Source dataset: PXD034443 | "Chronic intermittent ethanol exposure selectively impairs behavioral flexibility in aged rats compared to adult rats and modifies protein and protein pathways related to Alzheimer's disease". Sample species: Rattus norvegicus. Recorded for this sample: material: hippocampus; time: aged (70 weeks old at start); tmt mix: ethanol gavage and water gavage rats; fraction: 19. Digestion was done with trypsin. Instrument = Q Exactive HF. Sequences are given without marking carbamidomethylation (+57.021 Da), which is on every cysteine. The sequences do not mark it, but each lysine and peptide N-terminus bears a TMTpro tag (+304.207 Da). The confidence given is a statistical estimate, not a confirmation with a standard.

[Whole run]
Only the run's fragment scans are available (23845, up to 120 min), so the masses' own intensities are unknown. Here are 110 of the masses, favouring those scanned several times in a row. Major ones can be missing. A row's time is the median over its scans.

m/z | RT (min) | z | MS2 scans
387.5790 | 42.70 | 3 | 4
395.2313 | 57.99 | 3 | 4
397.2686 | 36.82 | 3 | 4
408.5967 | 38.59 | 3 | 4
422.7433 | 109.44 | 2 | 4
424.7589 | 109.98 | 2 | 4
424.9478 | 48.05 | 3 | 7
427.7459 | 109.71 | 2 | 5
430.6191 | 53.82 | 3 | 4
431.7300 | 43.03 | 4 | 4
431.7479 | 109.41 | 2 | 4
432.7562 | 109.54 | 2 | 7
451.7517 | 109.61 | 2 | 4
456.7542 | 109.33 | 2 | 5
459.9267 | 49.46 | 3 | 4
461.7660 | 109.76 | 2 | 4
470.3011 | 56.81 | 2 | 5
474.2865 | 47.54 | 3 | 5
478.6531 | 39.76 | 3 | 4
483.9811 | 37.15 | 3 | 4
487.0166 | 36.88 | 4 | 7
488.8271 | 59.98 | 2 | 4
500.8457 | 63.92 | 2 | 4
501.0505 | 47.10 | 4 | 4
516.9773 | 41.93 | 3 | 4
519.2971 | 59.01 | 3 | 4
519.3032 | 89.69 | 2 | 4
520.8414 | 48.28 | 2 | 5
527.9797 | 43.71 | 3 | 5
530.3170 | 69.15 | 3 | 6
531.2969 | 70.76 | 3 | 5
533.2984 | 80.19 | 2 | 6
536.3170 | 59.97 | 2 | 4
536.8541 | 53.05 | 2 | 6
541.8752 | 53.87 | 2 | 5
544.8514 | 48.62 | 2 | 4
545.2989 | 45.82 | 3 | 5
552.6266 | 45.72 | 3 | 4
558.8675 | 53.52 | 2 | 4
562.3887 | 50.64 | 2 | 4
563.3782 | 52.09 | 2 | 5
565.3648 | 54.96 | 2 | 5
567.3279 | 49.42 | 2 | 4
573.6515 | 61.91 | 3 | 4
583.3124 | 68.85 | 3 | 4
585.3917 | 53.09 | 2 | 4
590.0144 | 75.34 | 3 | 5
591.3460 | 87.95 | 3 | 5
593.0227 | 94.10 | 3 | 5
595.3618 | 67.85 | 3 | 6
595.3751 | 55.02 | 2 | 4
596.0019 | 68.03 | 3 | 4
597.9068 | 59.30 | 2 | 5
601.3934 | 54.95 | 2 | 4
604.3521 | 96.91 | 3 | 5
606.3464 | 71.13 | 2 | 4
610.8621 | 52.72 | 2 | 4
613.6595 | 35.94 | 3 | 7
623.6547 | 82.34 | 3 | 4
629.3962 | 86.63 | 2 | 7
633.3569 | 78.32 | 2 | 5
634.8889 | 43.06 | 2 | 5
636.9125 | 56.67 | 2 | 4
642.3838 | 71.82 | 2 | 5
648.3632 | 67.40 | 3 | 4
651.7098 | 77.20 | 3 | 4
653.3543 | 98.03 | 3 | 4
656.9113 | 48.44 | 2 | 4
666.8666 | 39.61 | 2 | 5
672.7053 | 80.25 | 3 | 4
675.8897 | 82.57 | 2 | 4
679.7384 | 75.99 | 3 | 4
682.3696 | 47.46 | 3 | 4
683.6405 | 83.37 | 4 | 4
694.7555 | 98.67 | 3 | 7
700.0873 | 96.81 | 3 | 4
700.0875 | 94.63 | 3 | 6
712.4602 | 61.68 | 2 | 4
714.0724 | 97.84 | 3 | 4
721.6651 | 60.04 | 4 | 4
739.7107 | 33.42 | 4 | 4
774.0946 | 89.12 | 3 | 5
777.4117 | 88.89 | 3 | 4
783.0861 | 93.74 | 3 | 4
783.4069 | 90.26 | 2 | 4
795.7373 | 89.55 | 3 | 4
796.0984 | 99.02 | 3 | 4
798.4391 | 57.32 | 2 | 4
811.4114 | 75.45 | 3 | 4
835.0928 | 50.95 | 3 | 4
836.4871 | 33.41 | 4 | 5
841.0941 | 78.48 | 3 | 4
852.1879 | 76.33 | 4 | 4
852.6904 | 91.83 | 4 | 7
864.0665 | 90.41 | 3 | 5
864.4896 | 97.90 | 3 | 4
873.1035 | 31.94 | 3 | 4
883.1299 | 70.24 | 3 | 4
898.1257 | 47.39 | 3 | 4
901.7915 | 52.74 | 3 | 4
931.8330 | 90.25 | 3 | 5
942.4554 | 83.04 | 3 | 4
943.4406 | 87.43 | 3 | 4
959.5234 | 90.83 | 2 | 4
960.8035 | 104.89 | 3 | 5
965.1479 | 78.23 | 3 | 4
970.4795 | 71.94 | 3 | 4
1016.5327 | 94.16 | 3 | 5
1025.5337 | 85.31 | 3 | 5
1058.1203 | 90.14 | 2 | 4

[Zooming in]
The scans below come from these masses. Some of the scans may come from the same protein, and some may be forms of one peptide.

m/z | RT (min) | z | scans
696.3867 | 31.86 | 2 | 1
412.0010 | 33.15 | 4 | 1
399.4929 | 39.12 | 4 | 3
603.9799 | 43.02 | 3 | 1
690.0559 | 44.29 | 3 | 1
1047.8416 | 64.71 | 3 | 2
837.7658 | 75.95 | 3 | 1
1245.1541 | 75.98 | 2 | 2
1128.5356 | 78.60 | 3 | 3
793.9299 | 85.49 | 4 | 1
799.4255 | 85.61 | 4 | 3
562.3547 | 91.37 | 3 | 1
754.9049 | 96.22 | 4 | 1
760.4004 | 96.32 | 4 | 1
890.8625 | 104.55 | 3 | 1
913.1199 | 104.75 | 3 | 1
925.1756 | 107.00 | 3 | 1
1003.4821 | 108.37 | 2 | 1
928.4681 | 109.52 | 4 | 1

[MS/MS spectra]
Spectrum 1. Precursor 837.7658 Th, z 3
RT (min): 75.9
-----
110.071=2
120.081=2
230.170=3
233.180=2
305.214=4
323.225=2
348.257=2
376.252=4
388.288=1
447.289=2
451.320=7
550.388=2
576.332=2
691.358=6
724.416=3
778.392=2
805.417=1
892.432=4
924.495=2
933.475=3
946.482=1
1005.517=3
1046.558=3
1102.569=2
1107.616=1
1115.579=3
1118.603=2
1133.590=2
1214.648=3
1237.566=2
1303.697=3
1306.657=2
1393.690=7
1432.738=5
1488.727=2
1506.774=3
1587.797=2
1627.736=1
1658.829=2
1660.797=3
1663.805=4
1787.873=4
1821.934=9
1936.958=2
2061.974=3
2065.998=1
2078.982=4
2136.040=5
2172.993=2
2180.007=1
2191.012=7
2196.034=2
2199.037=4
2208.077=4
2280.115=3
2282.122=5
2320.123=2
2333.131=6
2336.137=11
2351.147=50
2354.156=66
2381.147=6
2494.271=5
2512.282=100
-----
Leading candidate: no reliable match

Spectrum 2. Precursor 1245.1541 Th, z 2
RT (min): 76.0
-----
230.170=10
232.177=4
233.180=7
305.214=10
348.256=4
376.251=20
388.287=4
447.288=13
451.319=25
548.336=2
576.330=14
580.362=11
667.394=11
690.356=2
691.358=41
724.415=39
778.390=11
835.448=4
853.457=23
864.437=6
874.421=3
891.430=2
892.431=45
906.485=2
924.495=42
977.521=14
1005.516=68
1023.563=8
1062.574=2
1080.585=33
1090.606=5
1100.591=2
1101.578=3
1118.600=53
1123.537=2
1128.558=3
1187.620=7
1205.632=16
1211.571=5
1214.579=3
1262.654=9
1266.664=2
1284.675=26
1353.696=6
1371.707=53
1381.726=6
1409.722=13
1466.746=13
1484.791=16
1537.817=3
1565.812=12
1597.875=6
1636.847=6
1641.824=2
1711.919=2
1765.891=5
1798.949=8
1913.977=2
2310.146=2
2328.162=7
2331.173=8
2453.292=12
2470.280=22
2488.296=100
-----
Leading candidate: AAEDSNLISGFGVAEGSEK
Estimated confidence: almost certain, 99%
Source protein: AP2-associated protein kinase 1 (Aak1, P0C1X8)
Identified fragments: {"cleaved tag": 305.21, "a1": 348.26, "b1": 376.25, "b2": 447.29, "y1": 451.32, "a3": 548.34, "b3": 576.33, "y2": 580.36, "y3": 667.39, "b4": 691.36, "y4": 724.42, "b5": 778.39, "y5-H2O": 835.45, "y5": 853.46, "a6": 864.44, "b6-H2O": 874.42, "b6": 892.43, "y6-H2O": 906.49, "y6": 924.50, "a7": 977.52, "b7": 1005.52, "y7": 1023.56, "y8-H2O": 1062.57, "y8": 1080.59, "a8": 1090.61, "b8-H2O": 1100.59, "b8-NH3": 1101.58, "b8": 1118.60, "b9-H2O": 1187.62, "b9": 1205.63, "b10": 1262.65, "y10-H2O": 1266.66, "y10": 1284.68, "y11-H2O": 1353.70, "y11": 1371.71, "a11": 1381.73, "b11": 1409.72, "b12": 1466.75, "y12": 1484.79, "a13": 1537.82, "b13": 1565.81, "y13": 1597.88, "b14": 1636.85, "y14": 1711.92, "b15": 1765.89, "y15": 1798.95, "y16": 1913.98}

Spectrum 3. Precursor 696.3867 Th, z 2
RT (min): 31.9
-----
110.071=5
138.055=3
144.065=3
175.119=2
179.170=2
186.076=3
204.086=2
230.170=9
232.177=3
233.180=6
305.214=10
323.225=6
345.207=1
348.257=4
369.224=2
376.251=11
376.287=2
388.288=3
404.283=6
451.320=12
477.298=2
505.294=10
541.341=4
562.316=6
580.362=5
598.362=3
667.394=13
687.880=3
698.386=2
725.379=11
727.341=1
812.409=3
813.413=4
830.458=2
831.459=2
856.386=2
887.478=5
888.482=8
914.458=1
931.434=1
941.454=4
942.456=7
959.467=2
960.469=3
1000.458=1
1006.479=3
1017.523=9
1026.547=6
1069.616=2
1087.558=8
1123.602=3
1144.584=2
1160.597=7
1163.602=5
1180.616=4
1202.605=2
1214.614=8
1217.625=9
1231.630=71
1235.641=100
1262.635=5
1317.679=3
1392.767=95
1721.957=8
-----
Leading candidate: AEGYSEK
Estimated confidence: almost certain, 99%
Source protein: F-box only protein 6 (Fbxo6, Q923V4)
Identified fragments: {"cleaved tag": 305.21, "a1": 348.26, "b1": 376.25, "y1": 451.32, "a2": 477.30, "b2": 505.29, "b3": 562.32, "y2": 580.36, "y3": 667.39, "prec-NH3^2": 687.88, "b4": 725.38, "b5": 812.41, "y4": 830.46, "y5": 887.48, "b6": 941.45}

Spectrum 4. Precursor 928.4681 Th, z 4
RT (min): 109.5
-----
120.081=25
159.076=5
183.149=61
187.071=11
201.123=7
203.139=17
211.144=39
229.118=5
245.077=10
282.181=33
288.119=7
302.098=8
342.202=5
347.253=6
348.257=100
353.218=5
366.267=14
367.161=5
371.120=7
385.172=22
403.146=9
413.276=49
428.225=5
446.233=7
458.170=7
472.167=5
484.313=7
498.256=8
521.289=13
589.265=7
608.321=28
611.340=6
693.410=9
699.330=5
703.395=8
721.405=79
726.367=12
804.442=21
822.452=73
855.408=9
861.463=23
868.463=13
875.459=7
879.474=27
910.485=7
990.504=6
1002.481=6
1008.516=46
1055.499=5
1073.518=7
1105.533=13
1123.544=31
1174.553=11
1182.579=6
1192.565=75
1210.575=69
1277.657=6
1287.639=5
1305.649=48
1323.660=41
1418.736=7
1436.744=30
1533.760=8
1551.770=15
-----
Leading candidate: TDSLTGEDSLLDCSLLSNPTADLLDEFAPIAL
Estimated confidence: highly likely, 90%
Source protein: AP2-associated protein kinase 1 (Aak1, P0C1X8)
Identified fragments: {"immonium F": 120.08, "TG internal": 159.08, "PI-CO internal": 183.15, "GE internal": 187.07, "SL internal": 201.12, "y2": 203.14, "PI internal": 211.14, "LD internal": 229.12, "ED internal": 245.08, "API internal": 282.18, "TGE internal": 288.12, "GED internal": 302.10, "LLD internal": 342.20, "APIA internal": 353.22, "PTAD internal": 385.17, "TGED internal": 403.15, "y4": 413.28, "y5": 484.31, "PTADL internal": 498.26, "b2": 521.29, "b3": 608.32, "PTADLL internal": 611.34, "a4": 693.41, "b4-H2O": 703.40, "b4": 721.41, "b5-H2O": 804.44, "b5": 822.45, "b6-H2O": 861.46, "b6": 879.47, "b7-H2O": 990.50, "b7": 1008.52, "b8-H2O": 1105.53, "b8": 1123.54, "a9": 1182.58, "b9-H2O": 1192.57, "b9": 1210.58, "b10-H2O": 1305.65, "b10": 1323.66, "b11-H2O": 1418.74, "b11": 1436.74, "b12-H2O": 1533.76, "b12": 1551.77}

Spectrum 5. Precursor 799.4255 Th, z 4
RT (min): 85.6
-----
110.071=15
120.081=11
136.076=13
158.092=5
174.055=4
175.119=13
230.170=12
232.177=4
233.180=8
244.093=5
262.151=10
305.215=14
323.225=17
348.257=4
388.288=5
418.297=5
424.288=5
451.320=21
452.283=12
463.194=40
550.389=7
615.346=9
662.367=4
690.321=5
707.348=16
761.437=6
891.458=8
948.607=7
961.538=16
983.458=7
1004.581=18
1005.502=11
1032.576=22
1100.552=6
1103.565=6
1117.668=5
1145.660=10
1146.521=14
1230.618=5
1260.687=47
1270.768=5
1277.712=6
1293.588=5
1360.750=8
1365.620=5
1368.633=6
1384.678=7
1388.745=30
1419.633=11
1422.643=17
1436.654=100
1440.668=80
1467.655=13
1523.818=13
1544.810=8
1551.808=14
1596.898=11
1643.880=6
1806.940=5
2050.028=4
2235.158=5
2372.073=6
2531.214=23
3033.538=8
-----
Leading candidate: RAEVSNAIDQYVTGTIGEGEDLVK plus a sodium ion in place of a proton (+21.982 Da), site not determined
Estimated confidence: about even, 40%
Source protein: Bifunctional purine biosynthesis protein ATIC (Atic, O35567), if the peptide is right
Identified fragments: {"immonium Y": 136.08, "cleaved tag": 305.22, "y1": 451.32, "y2": 550.39, "b6": 961.54, "a7": 1004.58, "b7": 1032.58, "a8": 1117.67, "b8": 1145.66, "b9": 1260.69, "a10": 1360.75, "b10": 1388.75, "a11": 1523.82, "y12": 1544.81, "b11": 1551.81, "y13": 1643.88, "y14": 1806.94, "y16": 2050.03}

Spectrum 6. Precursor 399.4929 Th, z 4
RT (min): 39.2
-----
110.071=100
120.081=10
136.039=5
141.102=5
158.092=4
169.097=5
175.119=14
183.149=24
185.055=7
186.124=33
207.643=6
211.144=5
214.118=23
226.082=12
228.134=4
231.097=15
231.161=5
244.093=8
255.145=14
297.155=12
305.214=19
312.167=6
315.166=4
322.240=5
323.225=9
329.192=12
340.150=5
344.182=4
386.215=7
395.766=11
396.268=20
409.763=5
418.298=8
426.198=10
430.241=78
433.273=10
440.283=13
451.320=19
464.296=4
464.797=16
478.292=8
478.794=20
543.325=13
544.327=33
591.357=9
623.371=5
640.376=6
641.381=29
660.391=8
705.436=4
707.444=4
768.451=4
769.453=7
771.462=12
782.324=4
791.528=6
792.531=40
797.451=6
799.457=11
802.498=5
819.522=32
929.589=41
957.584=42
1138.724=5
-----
Leading candidate: RFPLHPLTGPR
Estimated confidence: almost certain, 99%
Source protein: Isoform 2 of Ankyrin repeat and sterile alpha motif domain-containing protein 1B (Anks1b, P0C6S7-2) (or a close relative)
Identified fragments: {"immonium H": 110.07, "immonium F": 120.08, "y1-NH3": 158.09, "y1": 175.12, "b1^2": 231.16, "y2-NH3": 255.15, "cleaved tag": 305.21, "y3-NH3": 312.17, "y3": 329.19, "b4^2": 409.76, "y4": 430.24, "b5^2": 478.29, "y5": 543.33, "b2-NH3": 591.36, "y6": 640.38, "b3": 705.44}

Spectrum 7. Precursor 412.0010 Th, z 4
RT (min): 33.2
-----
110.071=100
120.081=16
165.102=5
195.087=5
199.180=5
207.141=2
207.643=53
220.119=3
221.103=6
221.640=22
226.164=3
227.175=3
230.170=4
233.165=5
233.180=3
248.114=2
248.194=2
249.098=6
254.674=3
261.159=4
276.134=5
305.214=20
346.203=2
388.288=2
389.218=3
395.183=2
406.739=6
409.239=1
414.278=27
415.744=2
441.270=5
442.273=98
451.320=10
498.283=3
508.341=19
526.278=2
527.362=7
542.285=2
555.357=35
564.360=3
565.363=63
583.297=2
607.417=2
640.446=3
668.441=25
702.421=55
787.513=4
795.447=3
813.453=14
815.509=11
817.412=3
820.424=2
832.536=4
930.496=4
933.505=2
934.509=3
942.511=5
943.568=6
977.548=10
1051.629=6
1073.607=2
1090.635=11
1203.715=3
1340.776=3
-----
Leading candidate: HILFQHGGK
Estimated confidence: almost certain, 99%
Source protein: F-box only protein 6 (Fbxo6, Q923V4)
Identified fragments: {"immonium H": 110.07, "immonium F": 120.08, "HG internal": 195.09, "IL-CO internal": 199.18, "b1^2": 221.64, "y1^2": 226.16, "IL internal": 227.18, "LF-CO internal": 233.17, "y2^2": 254.67, "LF internal": 261.16, "FQ internal": 276.13, "cleaved tag": 305.21, "LFQ internal": 389.22, "a1": 414.28, "y5^2": 415.74, "b1": 442.27, "y1": 451.32, "y2": 508.34, "LFQH internal": 526.28, "a2": 527.36, "b2": 555.36, "y3": 565.36, "a3": 640.45, "b3": 668.44, "y4": 702.42, "a4": 787.51, "y5-NH3": 813.45, "b4": 815.51, "b5": 943.57, "y6": 977.55, "y7-NH3": 1073.61, "y7": 1090.64, "y8": 1203.72}

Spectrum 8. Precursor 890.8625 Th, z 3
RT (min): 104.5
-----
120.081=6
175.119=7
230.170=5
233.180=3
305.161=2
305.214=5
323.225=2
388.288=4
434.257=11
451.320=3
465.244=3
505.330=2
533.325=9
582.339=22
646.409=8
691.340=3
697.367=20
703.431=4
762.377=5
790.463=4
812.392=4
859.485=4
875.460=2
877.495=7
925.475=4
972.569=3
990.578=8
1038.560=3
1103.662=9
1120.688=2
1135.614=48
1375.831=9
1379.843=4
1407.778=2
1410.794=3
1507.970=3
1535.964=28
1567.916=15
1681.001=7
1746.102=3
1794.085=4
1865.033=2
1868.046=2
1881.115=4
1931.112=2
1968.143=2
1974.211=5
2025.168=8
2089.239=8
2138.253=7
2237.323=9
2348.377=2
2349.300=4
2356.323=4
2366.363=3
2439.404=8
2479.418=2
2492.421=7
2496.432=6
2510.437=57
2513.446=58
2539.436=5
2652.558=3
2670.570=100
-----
Leading candidate: EVLGSSLIKPLLDDFLFR
Estimated confidence: almost certain, 99%
Source protein: ubiquitinyl hydrolase 1 (Usp24, A0A8I6A2B7)
Identified fragments: {"immonium F": 120.08, "y1": 175.12, "y2-NH3": 305.16, "cleaved tag": 305.21, "b1": 434.26, "a2": 505.33, "b2": 533.33, "y4": 582.34, "b3": 646.41, "y5": 697.37, "b4": 703.43, "b5": 790.46, "y6": 812.39, "b6-H2O": 859.49, "b6": 877.50, "y7": 925.48, "b7-H2O": 972.57, "b7": 990.58, "y8": 1038.56, "b8": 1103.66, "y9": 1135.61, "a9": 1507.97, "b9": 1535.96, "y10": 1567.92, "y11": 1681.00, "b11": 1746.10, "y12": 1794.09, "y13": 1881.12, "y14": 1968.14, "b13": 1974.21, "y15": 2025.17, "b14": 2089.24, "y16": 2138.25, "y17": 2237.32, "b17-NH3": 2479.42, "prec": 2670.57}

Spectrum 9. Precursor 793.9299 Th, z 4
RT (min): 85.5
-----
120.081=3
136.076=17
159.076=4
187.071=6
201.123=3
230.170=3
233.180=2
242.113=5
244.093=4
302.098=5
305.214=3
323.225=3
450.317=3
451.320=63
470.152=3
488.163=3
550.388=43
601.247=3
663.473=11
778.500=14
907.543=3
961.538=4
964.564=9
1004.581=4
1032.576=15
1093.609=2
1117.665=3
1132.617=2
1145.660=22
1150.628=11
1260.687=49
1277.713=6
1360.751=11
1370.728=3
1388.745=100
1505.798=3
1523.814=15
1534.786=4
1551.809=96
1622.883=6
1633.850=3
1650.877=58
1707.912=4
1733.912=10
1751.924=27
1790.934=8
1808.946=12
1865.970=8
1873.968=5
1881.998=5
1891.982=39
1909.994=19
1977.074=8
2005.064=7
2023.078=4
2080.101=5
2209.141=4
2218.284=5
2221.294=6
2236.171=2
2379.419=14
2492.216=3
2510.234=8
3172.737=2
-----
Leading candidate: RAEVSNAIDQYVTGTIGEGEDLVK
Estimated confidence: almost certain, 99%
Source protein: Bifunctional purine biosynthesis protein ATIC (Atic, O35567)
Identified fragments: {"immonium Y": 136.08, "TG internal": 159.08, "GE internal": 187.07, "VT internal": 201.12, "DQ internal": 244.09, "GED internal": 302.10, "cleaved tag": 305.21, "y1": 451.32, "y2": 550.39, "y3": 663.47, "y4": 778.50, "y5": 907.54, "b6": 961.54, "y6": 964.56, "a7": 1004.58, "b7": 1032.58, "y7": 1093.61, "a8": 1117.67, "y8-H2O": 1132.62, "b8": 1145.66, "y8": 1150.63, "b9": 1260.69, "a10": 1360.75, "b10-H2O": 1370.73, "b10": 1388.75, "y12-NH3": 1505.80, "a11": 1523.81, "b11-NH3": 1534.79, "b11": 1551.81, "a12": 1622.88, "b12-NH3": 1633.85, "b12": 1650.88, "b13-H2O": 1733.91, "b13": 1751.92, "b14-H2O": 1790.93, "b14": 1808.95, "a15": 1882.00, "b15-H2O": 1891.98, "b15": 1909.99, "b16-H2O": 2005.06, "b16": 2023.08, "b17": 2080.10, "b18": 2209.14, "b21-H2O": 2492.22, "b21": 2510.23}

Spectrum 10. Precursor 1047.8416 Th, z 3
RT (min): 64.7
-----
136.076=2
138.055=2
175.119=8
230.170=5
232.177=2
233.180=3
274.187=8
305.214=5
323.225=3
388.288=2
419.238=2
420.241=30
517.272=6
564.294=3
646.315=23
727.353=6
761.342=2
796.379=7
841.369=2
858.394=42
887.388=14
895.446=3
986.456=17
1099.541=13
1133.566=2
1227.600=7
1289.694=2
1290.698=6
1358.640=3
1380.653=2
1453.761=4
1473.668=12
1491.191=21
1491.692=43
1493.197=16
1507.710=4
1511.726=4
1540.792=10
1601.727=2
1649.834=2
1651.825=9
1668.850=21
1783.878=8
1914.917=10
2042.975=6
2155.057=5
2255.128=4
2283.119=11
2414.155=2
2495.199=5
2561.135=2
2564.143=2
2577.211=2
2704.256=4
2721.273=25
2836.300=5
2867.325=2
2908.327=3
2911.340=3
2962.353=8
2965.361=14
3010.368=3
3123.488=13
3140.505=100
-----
Leading candidate: N[Deamidated]GSYCVLQMDQSYKPDENEVR
Estimated confidence: almost certain, 99%
Source protein: Bifunctional purine biosynthesis protein ATIC (Atic, O35567)
Identified fragments: {"immonium Y": 136.08, "y1": 175.12, "y2": 274.19, "cleaved tag": 305.21, "b1": 420.24, "y4": 517.27, "b3": 564.29, "y5": 646.32, "b4": 727.35, "y6": 761.34, "y7-NH3": 841.37, "y7": 858.39, "b5": 887.39, "b6": 986.46, "b7": 1099.54, "b14-H2O^2": 1133.57, "b8": 1227.60, "y8": 1290.70, "b9": 1358.64, "y9": 1453.76, "b10": 1473.67, "y10": 1540.79, "b11": 1601.73, "y11-NH3": 1651.83, "y11": 1668.85, "y12": 1783.88, "y13": 1914.92, "y14": 2042.98, "y16": 2255.13, "y20-H2O": 2704.26, "b18-H2O": 2721.27}

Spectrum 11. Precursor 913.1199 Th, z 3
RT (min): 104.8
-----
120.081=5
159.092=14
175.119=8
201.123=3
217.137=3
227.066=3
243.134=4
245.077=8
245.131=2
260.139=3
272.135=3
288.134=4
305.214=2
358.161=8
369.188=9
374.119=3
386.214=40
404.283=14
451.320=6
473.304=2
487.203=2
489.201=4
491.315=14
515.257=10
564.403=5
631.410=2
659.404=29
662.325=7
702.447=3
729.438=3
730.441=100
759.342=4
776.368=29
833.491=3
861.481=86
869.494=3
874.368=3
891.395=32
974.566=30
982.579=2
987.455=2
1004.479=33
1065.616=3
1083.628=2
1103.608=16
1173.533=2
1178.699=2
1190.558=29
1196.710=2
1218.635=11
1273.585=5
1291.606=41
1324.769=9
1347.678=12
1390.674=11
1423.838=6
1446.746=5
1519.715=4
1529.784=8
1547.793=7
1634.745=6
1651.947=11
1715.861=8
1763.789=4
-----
Leading candidate: VSPAAMLEDEVTWLDNFEPNR
Estimated confidence: almost certain, 99%
Source protein: ubiquitinyl hydrolase 1 (Usp24, A0A8I6A2B7)
Identified fragments: {"immonium F": 120.08, "immonium W": 159.09, "y1": 175.12, "VT internal": 201.12, "ML-CO internal": 217.14, "ED-H2O internal": 227.07, "LE internal": 243.13, "ED internal": 245.08, "ML internal": 245.13, "TW-CO internal": 260.14, "y2-NH3": 272.14, "TW internal": 288.13, "cleaved tag": 305.21, "LED internal": 358.16, "y3-NH3": 369.19, "EDE internal": 374.12, "y3": 386.21, "b1": 404.28, "b2-H2O": 473.30, "LEDE internal": 487.20, "MLED internal": 489.20, "b2": 491.32, "y4": 515.26, "a4": 631.41, "b4": 659.40, "y5": 662.33, "a5": 702.45, "b5": 730.44, "y6-NH3": 759.34, "y6": 776.37, "a6": 833.49, "b6": 861.48, "y7-NH3": 874.37, "y7": 891.40, "b7": 974.57, "y8-NH3": 987.46, "y8": 1004.48, "b8": 1103.61, "y9-NH3": 1173.53, "y9": 1190.56, "b9": 1218.64, "y10-H2O": 1273.59, "y10": 1291.61, "b10": 1347.68, "y11": 1390.67, "b11": 1446.75, "y12": 1519.72, "b12-H2O": 1529.78, "b12": 1547.79, "y13": 1634.75, "b13-H2O": 1715.86, "y14": 1763.79}

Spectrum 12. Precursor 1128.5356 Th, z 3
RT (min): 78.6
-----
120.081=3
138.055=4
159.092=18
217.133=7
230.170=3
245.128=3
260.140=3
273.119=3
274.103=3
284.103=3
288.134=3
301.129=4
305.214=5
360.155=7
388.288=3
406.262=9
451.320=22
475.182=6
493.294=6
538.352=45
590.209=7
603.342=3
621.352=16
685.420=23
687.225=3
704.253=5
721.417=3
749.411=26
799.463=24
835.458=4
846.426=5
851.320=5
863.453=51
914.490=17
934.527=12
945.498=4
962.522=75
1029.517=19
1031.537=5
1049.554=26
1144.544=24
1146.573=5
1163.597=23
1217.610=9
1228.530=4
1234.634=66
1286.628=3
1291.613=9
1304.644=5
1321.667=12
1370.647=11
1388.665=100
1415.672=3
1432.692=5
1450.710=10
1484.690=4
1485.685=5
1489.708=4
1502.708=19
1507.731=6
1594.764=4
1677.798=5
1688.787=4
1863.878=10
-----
Leading candidate: TSQQNVSNASEGSTWNPFDDDNFSK
Estimated confidence: almost certain, 99%
Source protein: AP2-associated protein kinase 1 (Aak1, P0C1X8)
Identified fragments: {"immonium F": 120.08, "immonium W": 159.09, "PF-CO internal": 217.13, "PF internal": 245.13, "TW-CO internal": 260.14, "SNA internal": 273.12, "SEG internal": 274.10, "TW internal": 288.13, "WN internal": 301.13, "cleaved tag": 305.21, "PFD internal": 360.16, "b1": 406.26, "y1": 451.32, "PFDD internal": 475.18, "b2": 493.29, "y2": 538.35, "PFDDD internal": 590.21, "b3-H2O": 603.34, "b3": 621.35, "y3": 685.42, "PFDDDN internal": 704.25, "a4": 721.42, "b4": 749.41, "y4": 799.46, "a5": 835.46, "b5-NH3": 846.43, "b5": 863.45, "y5": 914.49, "a6": 934.53, "b6-NH3": 945.50, "b6": 962.52, "y6": 1029.52, "b7-H2O": 1031.54, "b7": 1049.55, "y7": 1144.54, "b8-NH3": 1146.57, "b8": 1163.60, "b9-NH3": 1217.61, "b9": 1234.63, "y8": 1291.61, "b10-NH3": 1304.64, "b10": 1321.67, "y9-H2O": 1370.65, "y9": 1388.67, "b11-H2O": 1432.69, "b11": 1450.71, "y10-H2O": 1484.69, "y10-NH3": 1485.69, "b12-H2O": 1489.71, "y10": 1502.71, "b12": 1507.73, "b13": 1594.76, "b14-H2O": 1677.80, "y11": 1688.79, "b15-H2O": 1863.88}

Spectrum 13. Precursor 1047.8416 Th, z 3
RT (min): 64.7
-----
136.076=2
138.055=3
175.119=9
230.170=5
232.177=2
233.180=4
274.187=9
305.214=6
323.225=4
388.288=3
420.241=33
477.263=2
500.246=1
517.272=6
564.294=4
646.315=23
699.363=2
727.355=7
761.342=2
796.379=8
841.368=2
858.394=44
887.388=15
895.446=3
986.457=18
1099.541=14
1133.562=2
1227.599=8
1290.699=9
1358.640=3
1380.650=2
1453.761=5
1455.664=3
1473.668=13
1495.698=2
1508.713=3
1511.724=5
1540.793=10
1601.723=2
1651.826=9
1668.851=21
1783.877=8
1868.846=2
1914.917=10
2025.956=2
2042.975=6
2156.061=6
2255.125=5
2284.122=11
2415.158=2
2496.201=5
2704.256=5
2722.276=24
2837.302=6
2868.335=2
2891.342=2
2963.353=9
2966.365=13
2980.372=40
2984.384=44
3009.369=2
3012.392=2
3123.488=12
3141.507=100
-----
Same precursor as scan 10 and at about the same time. Shared peaks include that scan's y8, y9, y10, y11, y12, y13, y14 and y16.
Leading candidate: N[Deamidated]GSYCVLQMDQSYKPDENEVR
Estimated confidence: almost certain, 99%
Source protein: Bifunctional purine biosynthesis protein ATIC (Atic, O35567)
Identified fragments: {"immonium Y": 136.08, "y1": 175.12, "y2": 274.19, "cleaved tag": 305.21, "b1": 420.24, "b2": 477.26, "y4-NH3": 500.25, "y4": 517.27, "b3": 564.29, "y5": 646.32, "a4": 699.36, "b4": 727.36, "y6": 761.34, "y7-NH3": 841.37, "y7": 858.39, "b5": 887.39, "b6": 986.46, "b7": 1099.54, "b14-H2O^2": 1133.56, "b8": 1227.60, "y8": 1290.70, "b9": 1358.64, "y9": 1453.76, "b10-H2O": 1455.66, "b10": 1473.67, "y10": 1540.79, "b11": 1601.72, "y11-NH3": 1651.83, "y11": 1668.85, "y12": 1783.88, "y13": 1914.92, "y14-NH3": 2025.96, "y14": 2042.98, "y15": 2156.06, "y16": 2255.13, "b14": 2284.12, "y17": 2415.16, "b16": 2496.20, "y20-H2O": 2704.26, "y20": 2722.28, "b19": 2868.34, "prec": 3141.51}

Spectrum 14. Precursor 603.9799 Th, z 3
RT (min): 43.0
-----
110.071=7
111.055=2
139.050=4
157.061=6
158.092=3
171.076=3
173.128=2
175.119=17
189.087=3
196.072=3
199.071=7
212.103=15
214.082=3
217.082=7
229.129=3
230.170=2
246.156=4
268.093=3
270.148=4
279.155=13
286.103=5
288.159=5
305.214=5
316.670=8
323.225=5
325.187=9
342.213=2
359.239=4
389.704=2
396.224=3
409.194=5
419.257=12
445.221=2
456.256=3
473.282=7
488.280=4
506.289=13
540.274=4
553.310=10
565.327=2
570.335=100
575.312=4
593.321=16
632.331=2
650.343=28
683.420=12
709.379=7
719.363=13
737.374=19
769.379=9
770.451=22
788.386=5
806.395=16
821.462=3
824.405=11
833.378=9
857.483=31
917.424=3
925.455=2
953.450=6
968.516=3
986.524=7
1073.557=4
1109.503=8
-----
Leading candidate: NSSGSSESSLPNLAR
Estimated confidence: almost certain, 99%
Source protein: AP2-associated protein kinase 1 (Aak1, P0C1X8)
Identified fragments: {"y1-NH3": 158.09, "y1": 175.12, "SE-CO internal": 189.09, "SE-H2O internal": 199.07, "PN internal": 212.10, "SE internal": 217.08, "y2-NH3": 229.13, "y2": 246.16, "cleaved tag": 305.21, "LPN internal": 325.19, "y6^2": 342.21, "y3": 359.24, "PNLA internal": 396.22, "b1": 419.26, "y4-NH3": 456.26, "y4": 473.28, "b2-H2O": 488.28, "b2": 506.29, "y5-NH3": 553.31, "a3": 565.33, "y5": 570.34, "b3-H2O": 575.31, "b3": 593.32, "b4-H2O": 632.33, "b4": 650.34, "y6": 683.42, "a5": 709.38, "b5-H2O": 719.36, "b5": 737.37, "y7": 770.45, "b6-H2O": 806.40, "b6": 824.41, "y8": 857.48, "a7": 925.46, "b7": 953.45, "y9-H2O": 968.52, "y9": 986.52, "y10": 1073.56, "b9-H2O": 1109.50}

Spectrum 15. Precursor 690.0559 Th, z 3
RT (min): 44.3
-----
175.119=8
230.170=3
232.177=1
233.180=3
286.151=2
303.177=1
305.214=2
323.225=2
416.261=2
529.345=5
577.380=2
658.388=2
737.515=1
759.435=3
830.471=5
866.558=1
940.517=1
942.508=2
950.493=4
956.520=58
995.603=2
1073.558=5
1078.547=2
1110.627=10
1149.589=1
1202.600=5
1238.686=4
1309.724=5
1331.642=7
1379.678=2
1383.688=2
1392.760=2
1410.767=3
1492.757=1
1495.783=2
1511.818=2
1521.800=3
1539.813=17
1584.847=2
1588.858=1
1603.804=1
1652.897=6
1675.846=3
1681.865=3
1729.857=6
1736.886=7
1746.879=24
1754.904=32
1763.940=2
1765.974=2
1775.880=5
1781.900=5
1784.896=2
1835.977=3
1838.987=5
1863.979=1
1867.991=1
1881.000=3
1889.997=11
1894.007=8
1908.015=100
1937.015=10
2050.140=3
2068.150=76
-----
Leading candidate: KEEDQATEILQR
Estimated confidence: almost certain, 99%
Source protein: Solute carrier family 2, facilitated glucose transporter member 3 (Slc2a3, Q07647)
Identified fragments: {"y1": 175.12, "y2-NH3": 286.15, "y2": 303.18, "cleaved tag": 305.21, "y3": 416.26, "y4": 529.35, "y5": 658.39, "b1": 737.52, "y6": 759.44, "y7": 830.47, "b2": 866.56, "y8-H2O": 940.52, "b3": 995.60, "y9": 1073.56, "b4": 1110.63, "y10": 1202.60, "b5": 1238.69, "b6": 1309.72, "y11": 1331.64, "b7-H2O": 1392.76, "b7": 1410.77, "a8": 1511.82, "b8-H2O": 1521.80, "b8": 1539.81, "b9": 1652.90, "b10": 1765.97, "prec": 2068.15}

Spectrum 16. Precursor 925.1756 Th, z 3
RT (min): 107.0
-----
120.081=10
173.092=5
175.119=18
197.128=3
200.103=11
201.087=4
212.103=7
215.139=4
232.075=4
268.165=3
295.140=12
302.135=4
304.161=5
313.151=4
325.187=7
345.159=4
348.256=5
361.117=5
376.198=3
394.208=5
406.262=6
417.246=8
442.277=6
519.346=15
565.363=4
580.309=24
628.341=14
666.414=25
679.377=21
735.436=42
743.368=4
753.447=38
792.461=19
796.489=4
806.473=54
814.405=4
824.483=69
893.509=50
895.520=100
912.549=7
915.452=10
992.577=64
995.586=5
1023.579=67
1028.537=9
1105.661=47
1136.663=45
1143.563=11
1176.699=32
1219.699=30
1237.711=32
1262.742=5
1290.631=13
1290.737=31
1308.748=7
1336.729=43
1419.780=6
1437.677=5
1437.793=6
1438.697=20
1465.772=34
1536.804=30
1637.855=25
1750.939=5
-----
Leading candidate: TLFSAAQLTAECAIVTLVYLER
Estimated confidence: almost certain, 99%
Source protein: Cyclin Y (Ccny, A0A8I5ZU57)
Identified fragments: {"immonium F": 120.08, "TA internal": 173.09, "y1": 175.12, "LT-H2O internal": 197.13, "AQ internal": 200.10, "AE internal": 201.09, "LT internal": 215.14, "CA internal": 232.08, "TAE internal": 302.14, "y2": 304.16, "CAI internal": 345.16, "AEC internal": 361.12, "b1": 406.26, "y3": 417.25, "b2": 519.35, "y4": 580.31, "b3": 666.41, "y5": 679.38, "b4-H2O": 735.44, "b4": 753.45, "y6": 792.46, "a5": 796.49, "b5-H2O": 806.47, "b5": 824.48, "y7": 893.51, "b6": 895.52, "y8": 992.58, "a7": 995.59, "b7": 1023.58, "y9": 1105.66, "b8": 1136.66, "y10": 1176.70, "b9-H2O": 1219.70, "b9": 1237.71, "b10-H2O": 1290.74, "b10": 1308.75, "y11": 1336.73, "b11-H2O": 1419.78, "b11": 1437.79, "y12": 1465.77, "y13": 1536.80, "y14": 1637.86, "y15": 1750.94}

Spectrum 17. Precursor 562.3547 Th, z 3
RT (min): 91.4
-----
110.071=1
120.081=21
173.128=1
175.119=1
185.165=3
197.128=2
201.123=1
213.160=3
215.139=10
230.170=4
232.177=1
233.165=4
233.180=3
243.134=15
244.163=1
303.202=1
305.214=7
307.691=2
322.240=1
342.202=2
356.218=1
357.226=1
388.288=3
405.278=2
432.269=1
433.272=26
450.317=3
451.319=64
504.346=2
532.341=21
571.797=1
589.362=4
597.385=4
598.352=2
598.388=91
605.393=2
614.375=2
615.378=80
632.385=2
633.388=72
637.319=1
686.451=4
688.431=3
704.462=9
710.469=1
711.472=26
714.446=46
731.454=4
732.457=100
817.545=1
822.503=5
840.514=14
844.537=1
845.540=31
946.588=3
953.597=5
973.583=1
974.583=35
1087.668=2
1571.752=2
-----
Leading candidate: QVTVLELFK
Estimated confidence: almost certain, 99%
Source protein: Solute carrier family 2, facilitated glucose transporter member 3 (Slc2a3, Q07647)
Identified fragments: {"immonium F": 120.08, "VT-CO internal": 173.13, "VL-CO internal": 185.17, "VT internal": 201.12, "VL internal": 213.16, "LE-CO internal": 215.14, "LE internal": 243.13, "cleaved tag": 305.21, "VLE internal": 342.20, "LEL internal": 356.22, "a1": 405.28, "b1": 433.27, "y1": 451.32, "a2": 504.35, "b2": 532.34, "y2": 598.39, "a3": 605.39, "b3-H2O": 615.38, "b3": 633.39, "a4": 704.46, "y3": 711.47, "b4-H2O": 714.45, "b4": 732.46, "a5": 817.55, "y4-H2O": 822.50, "y4": 840.51, "b5": 845.54, "a6": 946.59, "y5": 953.60, "b6": 974.58, "b7": 1087.67}

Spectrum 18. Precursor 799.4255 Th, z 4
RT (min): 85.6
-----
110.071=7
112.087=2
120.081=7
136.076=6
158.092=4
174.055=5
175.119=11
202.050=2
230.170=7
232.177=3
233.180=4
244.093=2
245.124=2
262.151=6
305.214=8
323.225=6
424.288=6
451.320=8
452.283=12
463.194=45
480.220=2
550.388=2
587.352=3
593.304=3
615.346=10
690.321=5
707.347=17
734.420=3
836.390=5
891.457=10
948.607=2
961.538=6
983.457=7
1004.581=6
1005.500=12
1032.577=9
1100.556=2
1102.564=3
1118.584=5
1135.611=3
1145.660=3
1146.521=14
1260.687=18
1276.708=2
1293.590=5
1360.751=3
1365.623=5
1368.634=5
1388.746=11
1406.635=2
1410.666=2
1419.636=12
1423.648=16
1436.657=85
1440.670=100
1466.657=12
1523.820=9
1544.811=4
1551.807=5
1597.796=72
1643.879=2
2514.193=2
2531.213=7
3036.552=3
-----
Leading candidate: RAEVSNAIDQYVTGTIGEGEDLVK with a sodium ion in place of a proton (+21.982 Da) (unlocalised)
Estimated confidence: about even, 40%
Source protein: Bifunctional purine biosynthesis protein ATIC (Atic, O35567), if the peptide is right
Identified fragments: {"immonium R-NH3": 112.09, "immonium Y": 136.08, "cleaved tag": 305.21, "y1": 451.32, "y2": 550.39, "b6": 961.54, "a7": 1004.58, "b7": 1032.58, "b8": 1145.66, "b9": 1260.69, "a10": 1360.75, "b10": 1388.75, "a11": 1523.82, "y12": 1544.81, "b11": 1551.81, "y13": 1643.88, "b21-H2O": 2514.19}

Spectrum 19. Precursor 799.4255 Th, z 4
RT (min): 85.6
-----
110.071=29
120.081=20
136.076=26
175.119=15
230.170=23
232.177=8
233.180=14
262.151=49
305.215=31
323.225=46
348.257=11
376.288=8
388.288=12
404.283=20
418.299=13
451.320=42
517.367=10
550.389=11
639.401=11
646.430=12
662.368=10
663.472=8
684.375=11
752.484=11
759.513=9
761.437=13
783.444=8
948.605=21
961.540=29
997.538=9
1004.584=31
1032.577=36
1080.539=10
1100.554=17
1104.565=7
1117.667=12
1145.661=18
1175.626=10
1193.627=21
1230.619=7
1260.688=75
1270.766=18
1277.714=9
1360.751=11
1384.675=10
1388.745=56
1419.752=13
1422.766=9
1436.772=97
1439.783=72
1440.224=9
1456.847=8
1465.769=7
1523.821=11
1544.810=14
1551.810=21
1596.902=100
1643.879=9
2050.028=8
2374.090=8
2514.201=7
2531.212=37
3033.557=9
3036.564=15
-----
Leading candidate: RAEVSNAIDQYVTGTIGEGEDLVK plus a sodium ion in place of a proton (+21.982 Da), site not determined
Estimated confidence: about even, 40%
Source protein: Bifunctional purine biosynthesis protein ATIC (Atic, O35567), if the peptide is right
Identified fragments: {"immonium Y": 136.08, "cleaved tag": 305.22, "y1": 451.32, "y2": 550.39, "y3": 663.47, "b6": 961.54, "a7": 1004.58, "b7": 1032.58, "a8": 1117.67, "b8": 1145.66, "b9": 1260.69, "a10": 1360.75, "b10": 1388.75, "a11": 1523.82, "y12": 1544.81, "b11": 1551.81, "y13": 1643.88, "y16": 2050.03, "b21-H2O": 2514.20}

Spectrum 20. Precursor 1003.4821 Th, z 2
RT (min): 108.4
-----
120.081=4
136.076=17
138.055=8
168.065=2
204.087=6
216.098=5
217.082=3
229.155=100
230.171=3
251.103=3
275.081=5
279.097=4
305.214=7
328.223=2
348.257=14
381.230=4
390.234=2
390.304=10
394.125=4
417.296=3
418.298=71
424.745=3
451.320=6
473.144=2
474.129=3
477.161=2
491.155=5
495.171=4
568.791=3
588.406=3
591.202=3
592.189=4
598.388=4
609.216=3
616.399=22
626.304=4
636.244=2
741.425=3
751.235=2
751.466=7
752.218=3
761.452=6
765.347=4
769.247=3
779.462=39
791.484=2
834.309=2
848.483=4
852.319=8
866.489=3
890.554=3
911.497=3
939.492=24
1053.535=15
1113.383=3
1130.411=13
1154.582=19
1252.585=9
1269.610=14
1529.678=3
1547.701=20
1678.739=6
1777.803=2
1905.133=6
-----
Leading candidate: LPTYCNTDYDMVPL
Estimated confidence: almost certain, 99%
Source protein: Alpha-1-inhibitor 3 (A1i3, P14046)
Identified fragments: {"immonium Y": 136.08, "NT internal": 216.10, "TD internal": 217.08, "y2": 229.16, "DY-CO internal": 251.10, "CN internal": 275.08, "DY internal": 279.10, "cleaved tag": 305.21, "y3": 328.22, "a1": 390.30, "DYD internal": 394.13, "b1": 418.30, "CNTD internal": 491.16, "TDYD internal": 495.17, "a3": 588.41, "b3-H2O": 598.39, "b3": 616.40, "PTYCN internal": 636.24, "a4": 751.47, "b4-H2O": 761.45, "b4": 779.46, "a5": 911.50, "b5": 939.49, "b6": 1053.54, "b7": 1154.58, "b8-NH3": 1252.59, "b8": 1269.61, "b10-H2O": 1529.68, "b10": 1547.70, "b11": 1678.74, "b12": 1777.80}

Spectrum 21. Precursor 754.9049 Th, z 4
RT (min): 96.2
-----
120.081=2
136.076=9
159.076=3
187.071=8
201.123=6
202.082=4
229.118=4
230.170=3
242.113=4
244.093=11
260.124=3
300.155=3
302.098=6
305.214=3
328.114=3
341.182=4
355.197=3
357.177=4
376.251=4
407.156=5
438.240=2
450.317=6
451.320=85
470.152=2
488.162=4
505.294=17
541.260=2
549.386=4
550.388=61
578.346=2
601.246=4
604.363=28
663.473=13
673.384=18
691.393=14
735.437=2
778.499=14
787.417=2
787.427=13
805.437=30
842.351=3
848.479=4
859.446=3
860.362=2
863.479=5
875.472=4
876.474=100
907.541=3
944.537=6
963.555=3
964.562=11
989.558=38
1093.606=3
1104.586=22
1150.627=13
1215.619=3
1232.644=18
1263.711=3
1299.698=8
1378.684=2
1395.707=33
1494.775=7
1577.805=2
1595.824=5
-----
Against scan 9, the neutral mass is about 156.10 Da lighter. Shared peaks include scan 9's y1, y2, y3, y4, y5, y6, y7 and y8. Shifted by that mass: scan 9's b6 to 805.44 (b5 here), b7 to 876.47 (b6 here), b8 to 989.56 (b7 here), b9 to 1104.59 (b8 here), b10 to 1232.64 (b9 here).
Leading candidate: AEVSNAIDQYVTGTIGEGEDLVK
Estimated confidence: almost certain, 99%
Source protein: Bifunctional purine biosynthesis protein ATIC (Atic, O35567)
Identified fragments: {"immonium Y": 136.08, "TG internal": 159.08, "GE internal": 187.07, "VT internal": 201.12, "SN internal": 202.08, "EV internal": 229.12, "TGT-H2O internal": 242.11, "DQ internal": 244.09, "TGT internal": 260.12, "AID internal": 300.16, "GED internal": 302.10, "cleaved tag": 305.21, "IDQ internal": 357.18, "b1": 376.25, "DQY internal": 407.16, "y1": 451.32, "b2": 505.29, "y2": 550.39, "b3": 604.36, "y3": 663.47, "b4-H2O": 673.38, "b4": 691.39, "y4": 778.50, "b5-H2O": 787.43, "b5": 805.44, "a6": 848.48, "b6-NH3": 859.45, "b6": 876.47, "y5": 907.54, "y6": 964.56, "b7": 989.56, "y7": 1093.61, "b8": 1104.59, "y8": 1150.63, "b9-NH3": 1215.62, "b9": 1232.64, "y9": 1263.71, "b10-NH3": 1378.68, "b10": 1395.71, "b11": 1494.78, "b12-H2O": 1577.81, "b12": 1595.82}

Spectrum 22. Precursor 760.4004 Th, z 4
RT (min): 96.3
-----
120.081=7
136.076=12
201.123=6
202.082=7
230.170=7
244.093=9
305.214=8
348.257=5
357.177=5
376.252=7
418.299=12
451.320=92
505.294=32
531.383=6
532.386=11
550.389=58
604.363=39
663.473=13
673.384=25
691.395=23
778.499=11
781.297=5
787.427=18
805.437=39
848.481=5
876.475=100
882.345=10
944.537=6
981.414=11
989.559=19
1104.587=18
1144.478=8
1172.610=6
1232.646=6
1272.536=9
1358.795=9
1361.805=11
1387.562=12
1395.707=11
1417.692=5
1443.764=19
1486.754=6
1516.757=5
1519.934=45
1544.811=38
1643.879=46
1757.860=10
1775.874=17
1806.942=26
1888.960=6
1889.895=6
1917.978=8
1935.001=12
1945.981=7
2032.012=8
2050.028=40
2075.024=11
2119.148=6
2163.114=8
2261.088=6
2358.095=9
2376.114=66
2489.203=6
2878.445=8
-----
Leading candidate: none found

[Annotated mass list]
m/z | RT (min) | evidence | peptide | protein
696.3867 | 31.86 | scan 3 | AEGYSEK | Fbxo6
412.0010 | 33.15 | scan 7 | HILFQHGGK | Fbxo6
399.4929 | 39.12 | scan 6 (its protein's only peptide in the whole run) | RFPLHPLTGPR | Anks1b (or a close relative) (rests on one peptide)
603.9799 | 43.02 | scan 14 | NSSGSSESSLPNLAR | Aak1
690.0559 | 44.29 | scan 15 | KEEDQATEILQR | Slc2a3
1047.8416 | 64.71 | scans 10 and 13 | N[Deamidated]GSYCVLQMDQSYKPDENEVR | Atic
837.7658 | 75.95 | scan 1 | unknown | -
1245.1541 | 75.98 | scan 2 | AAEDSNLISGFGVAEGSEK | Aak1
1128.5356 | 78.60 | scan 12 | TSQQNVSNASEGSTWNPFDDDNFSK | Aak1
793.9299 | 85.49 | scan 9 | RAEVSNAIDQYVTGTIGEGEDLVK | Atic
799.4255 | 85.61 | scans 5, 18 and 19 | RAEVSNAIDQYVTGTIGEGEDLVK and a sodium ion in place of a proton (+21.982 Da), position not fixed by the fragments (only a guess) | Atic, if the peptide is right
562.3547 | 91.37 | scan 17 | QVTVLELFK | Slc2a3
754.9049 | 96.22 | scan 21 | AEVSNAIDQYVTGTIGEGEDLVK | Atic
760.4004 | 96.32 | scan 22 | unknown | -
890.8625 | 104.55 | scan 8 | EVLGSSLIKPLLDDFLFR | Usp24
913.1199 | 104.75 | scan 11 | VSPAAMLEDEVTWLDNFEPNR | Usp24
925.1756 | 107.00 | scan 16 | TLFSAAQLTAECAIVTLVYLER | Ccny
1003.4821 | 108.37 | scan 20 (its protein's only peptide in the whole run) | LPTYCNTDYDMVPL | A1i3 (rests on one peptide)
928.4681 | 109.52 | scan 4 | TDSLTGEDSLLDCSLLSNPTADLLDEFAPIAL | Aak1

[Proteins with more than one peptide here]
- Scans 2, 4, 12 and 14: 4 peptides of AP2-associated protein kinase 1 (Aak1, P0C1X8). These scans cover residues 682-706, 857-888, 895-913 and 937-951 of its 962 residues.
- Scans 3 and 7: 2 peptides of F-box only protein 6 (Fbxo6, Q923V4). These scans cover residues 141-147 and 220-228 of its 284 residues.
- Scans 8 and 11: 2 peptides of ubiquitinyl hydrolase 1 (Usp24, A0A8I6A2B7). These scans cover residues 1549-1569 and 1602-1619 of its 2637 residues.
- Scans 9, 10, 13 and 21: 3 peptides of Bifunctional purine biosynthesis protein ATIC (Atic, O35567). These scans cover residues 359-379 and 484-507 of its 592 residues. Scans 5, 18 and 19 may belong here too.
- Scans 15 and 17: 2 peptides of Solute carrier family 2, facilitated glucose transporter member 3 (Slc2a3, Q07647). These scans cover residues 217-228 and 254-262 of its 493 residues.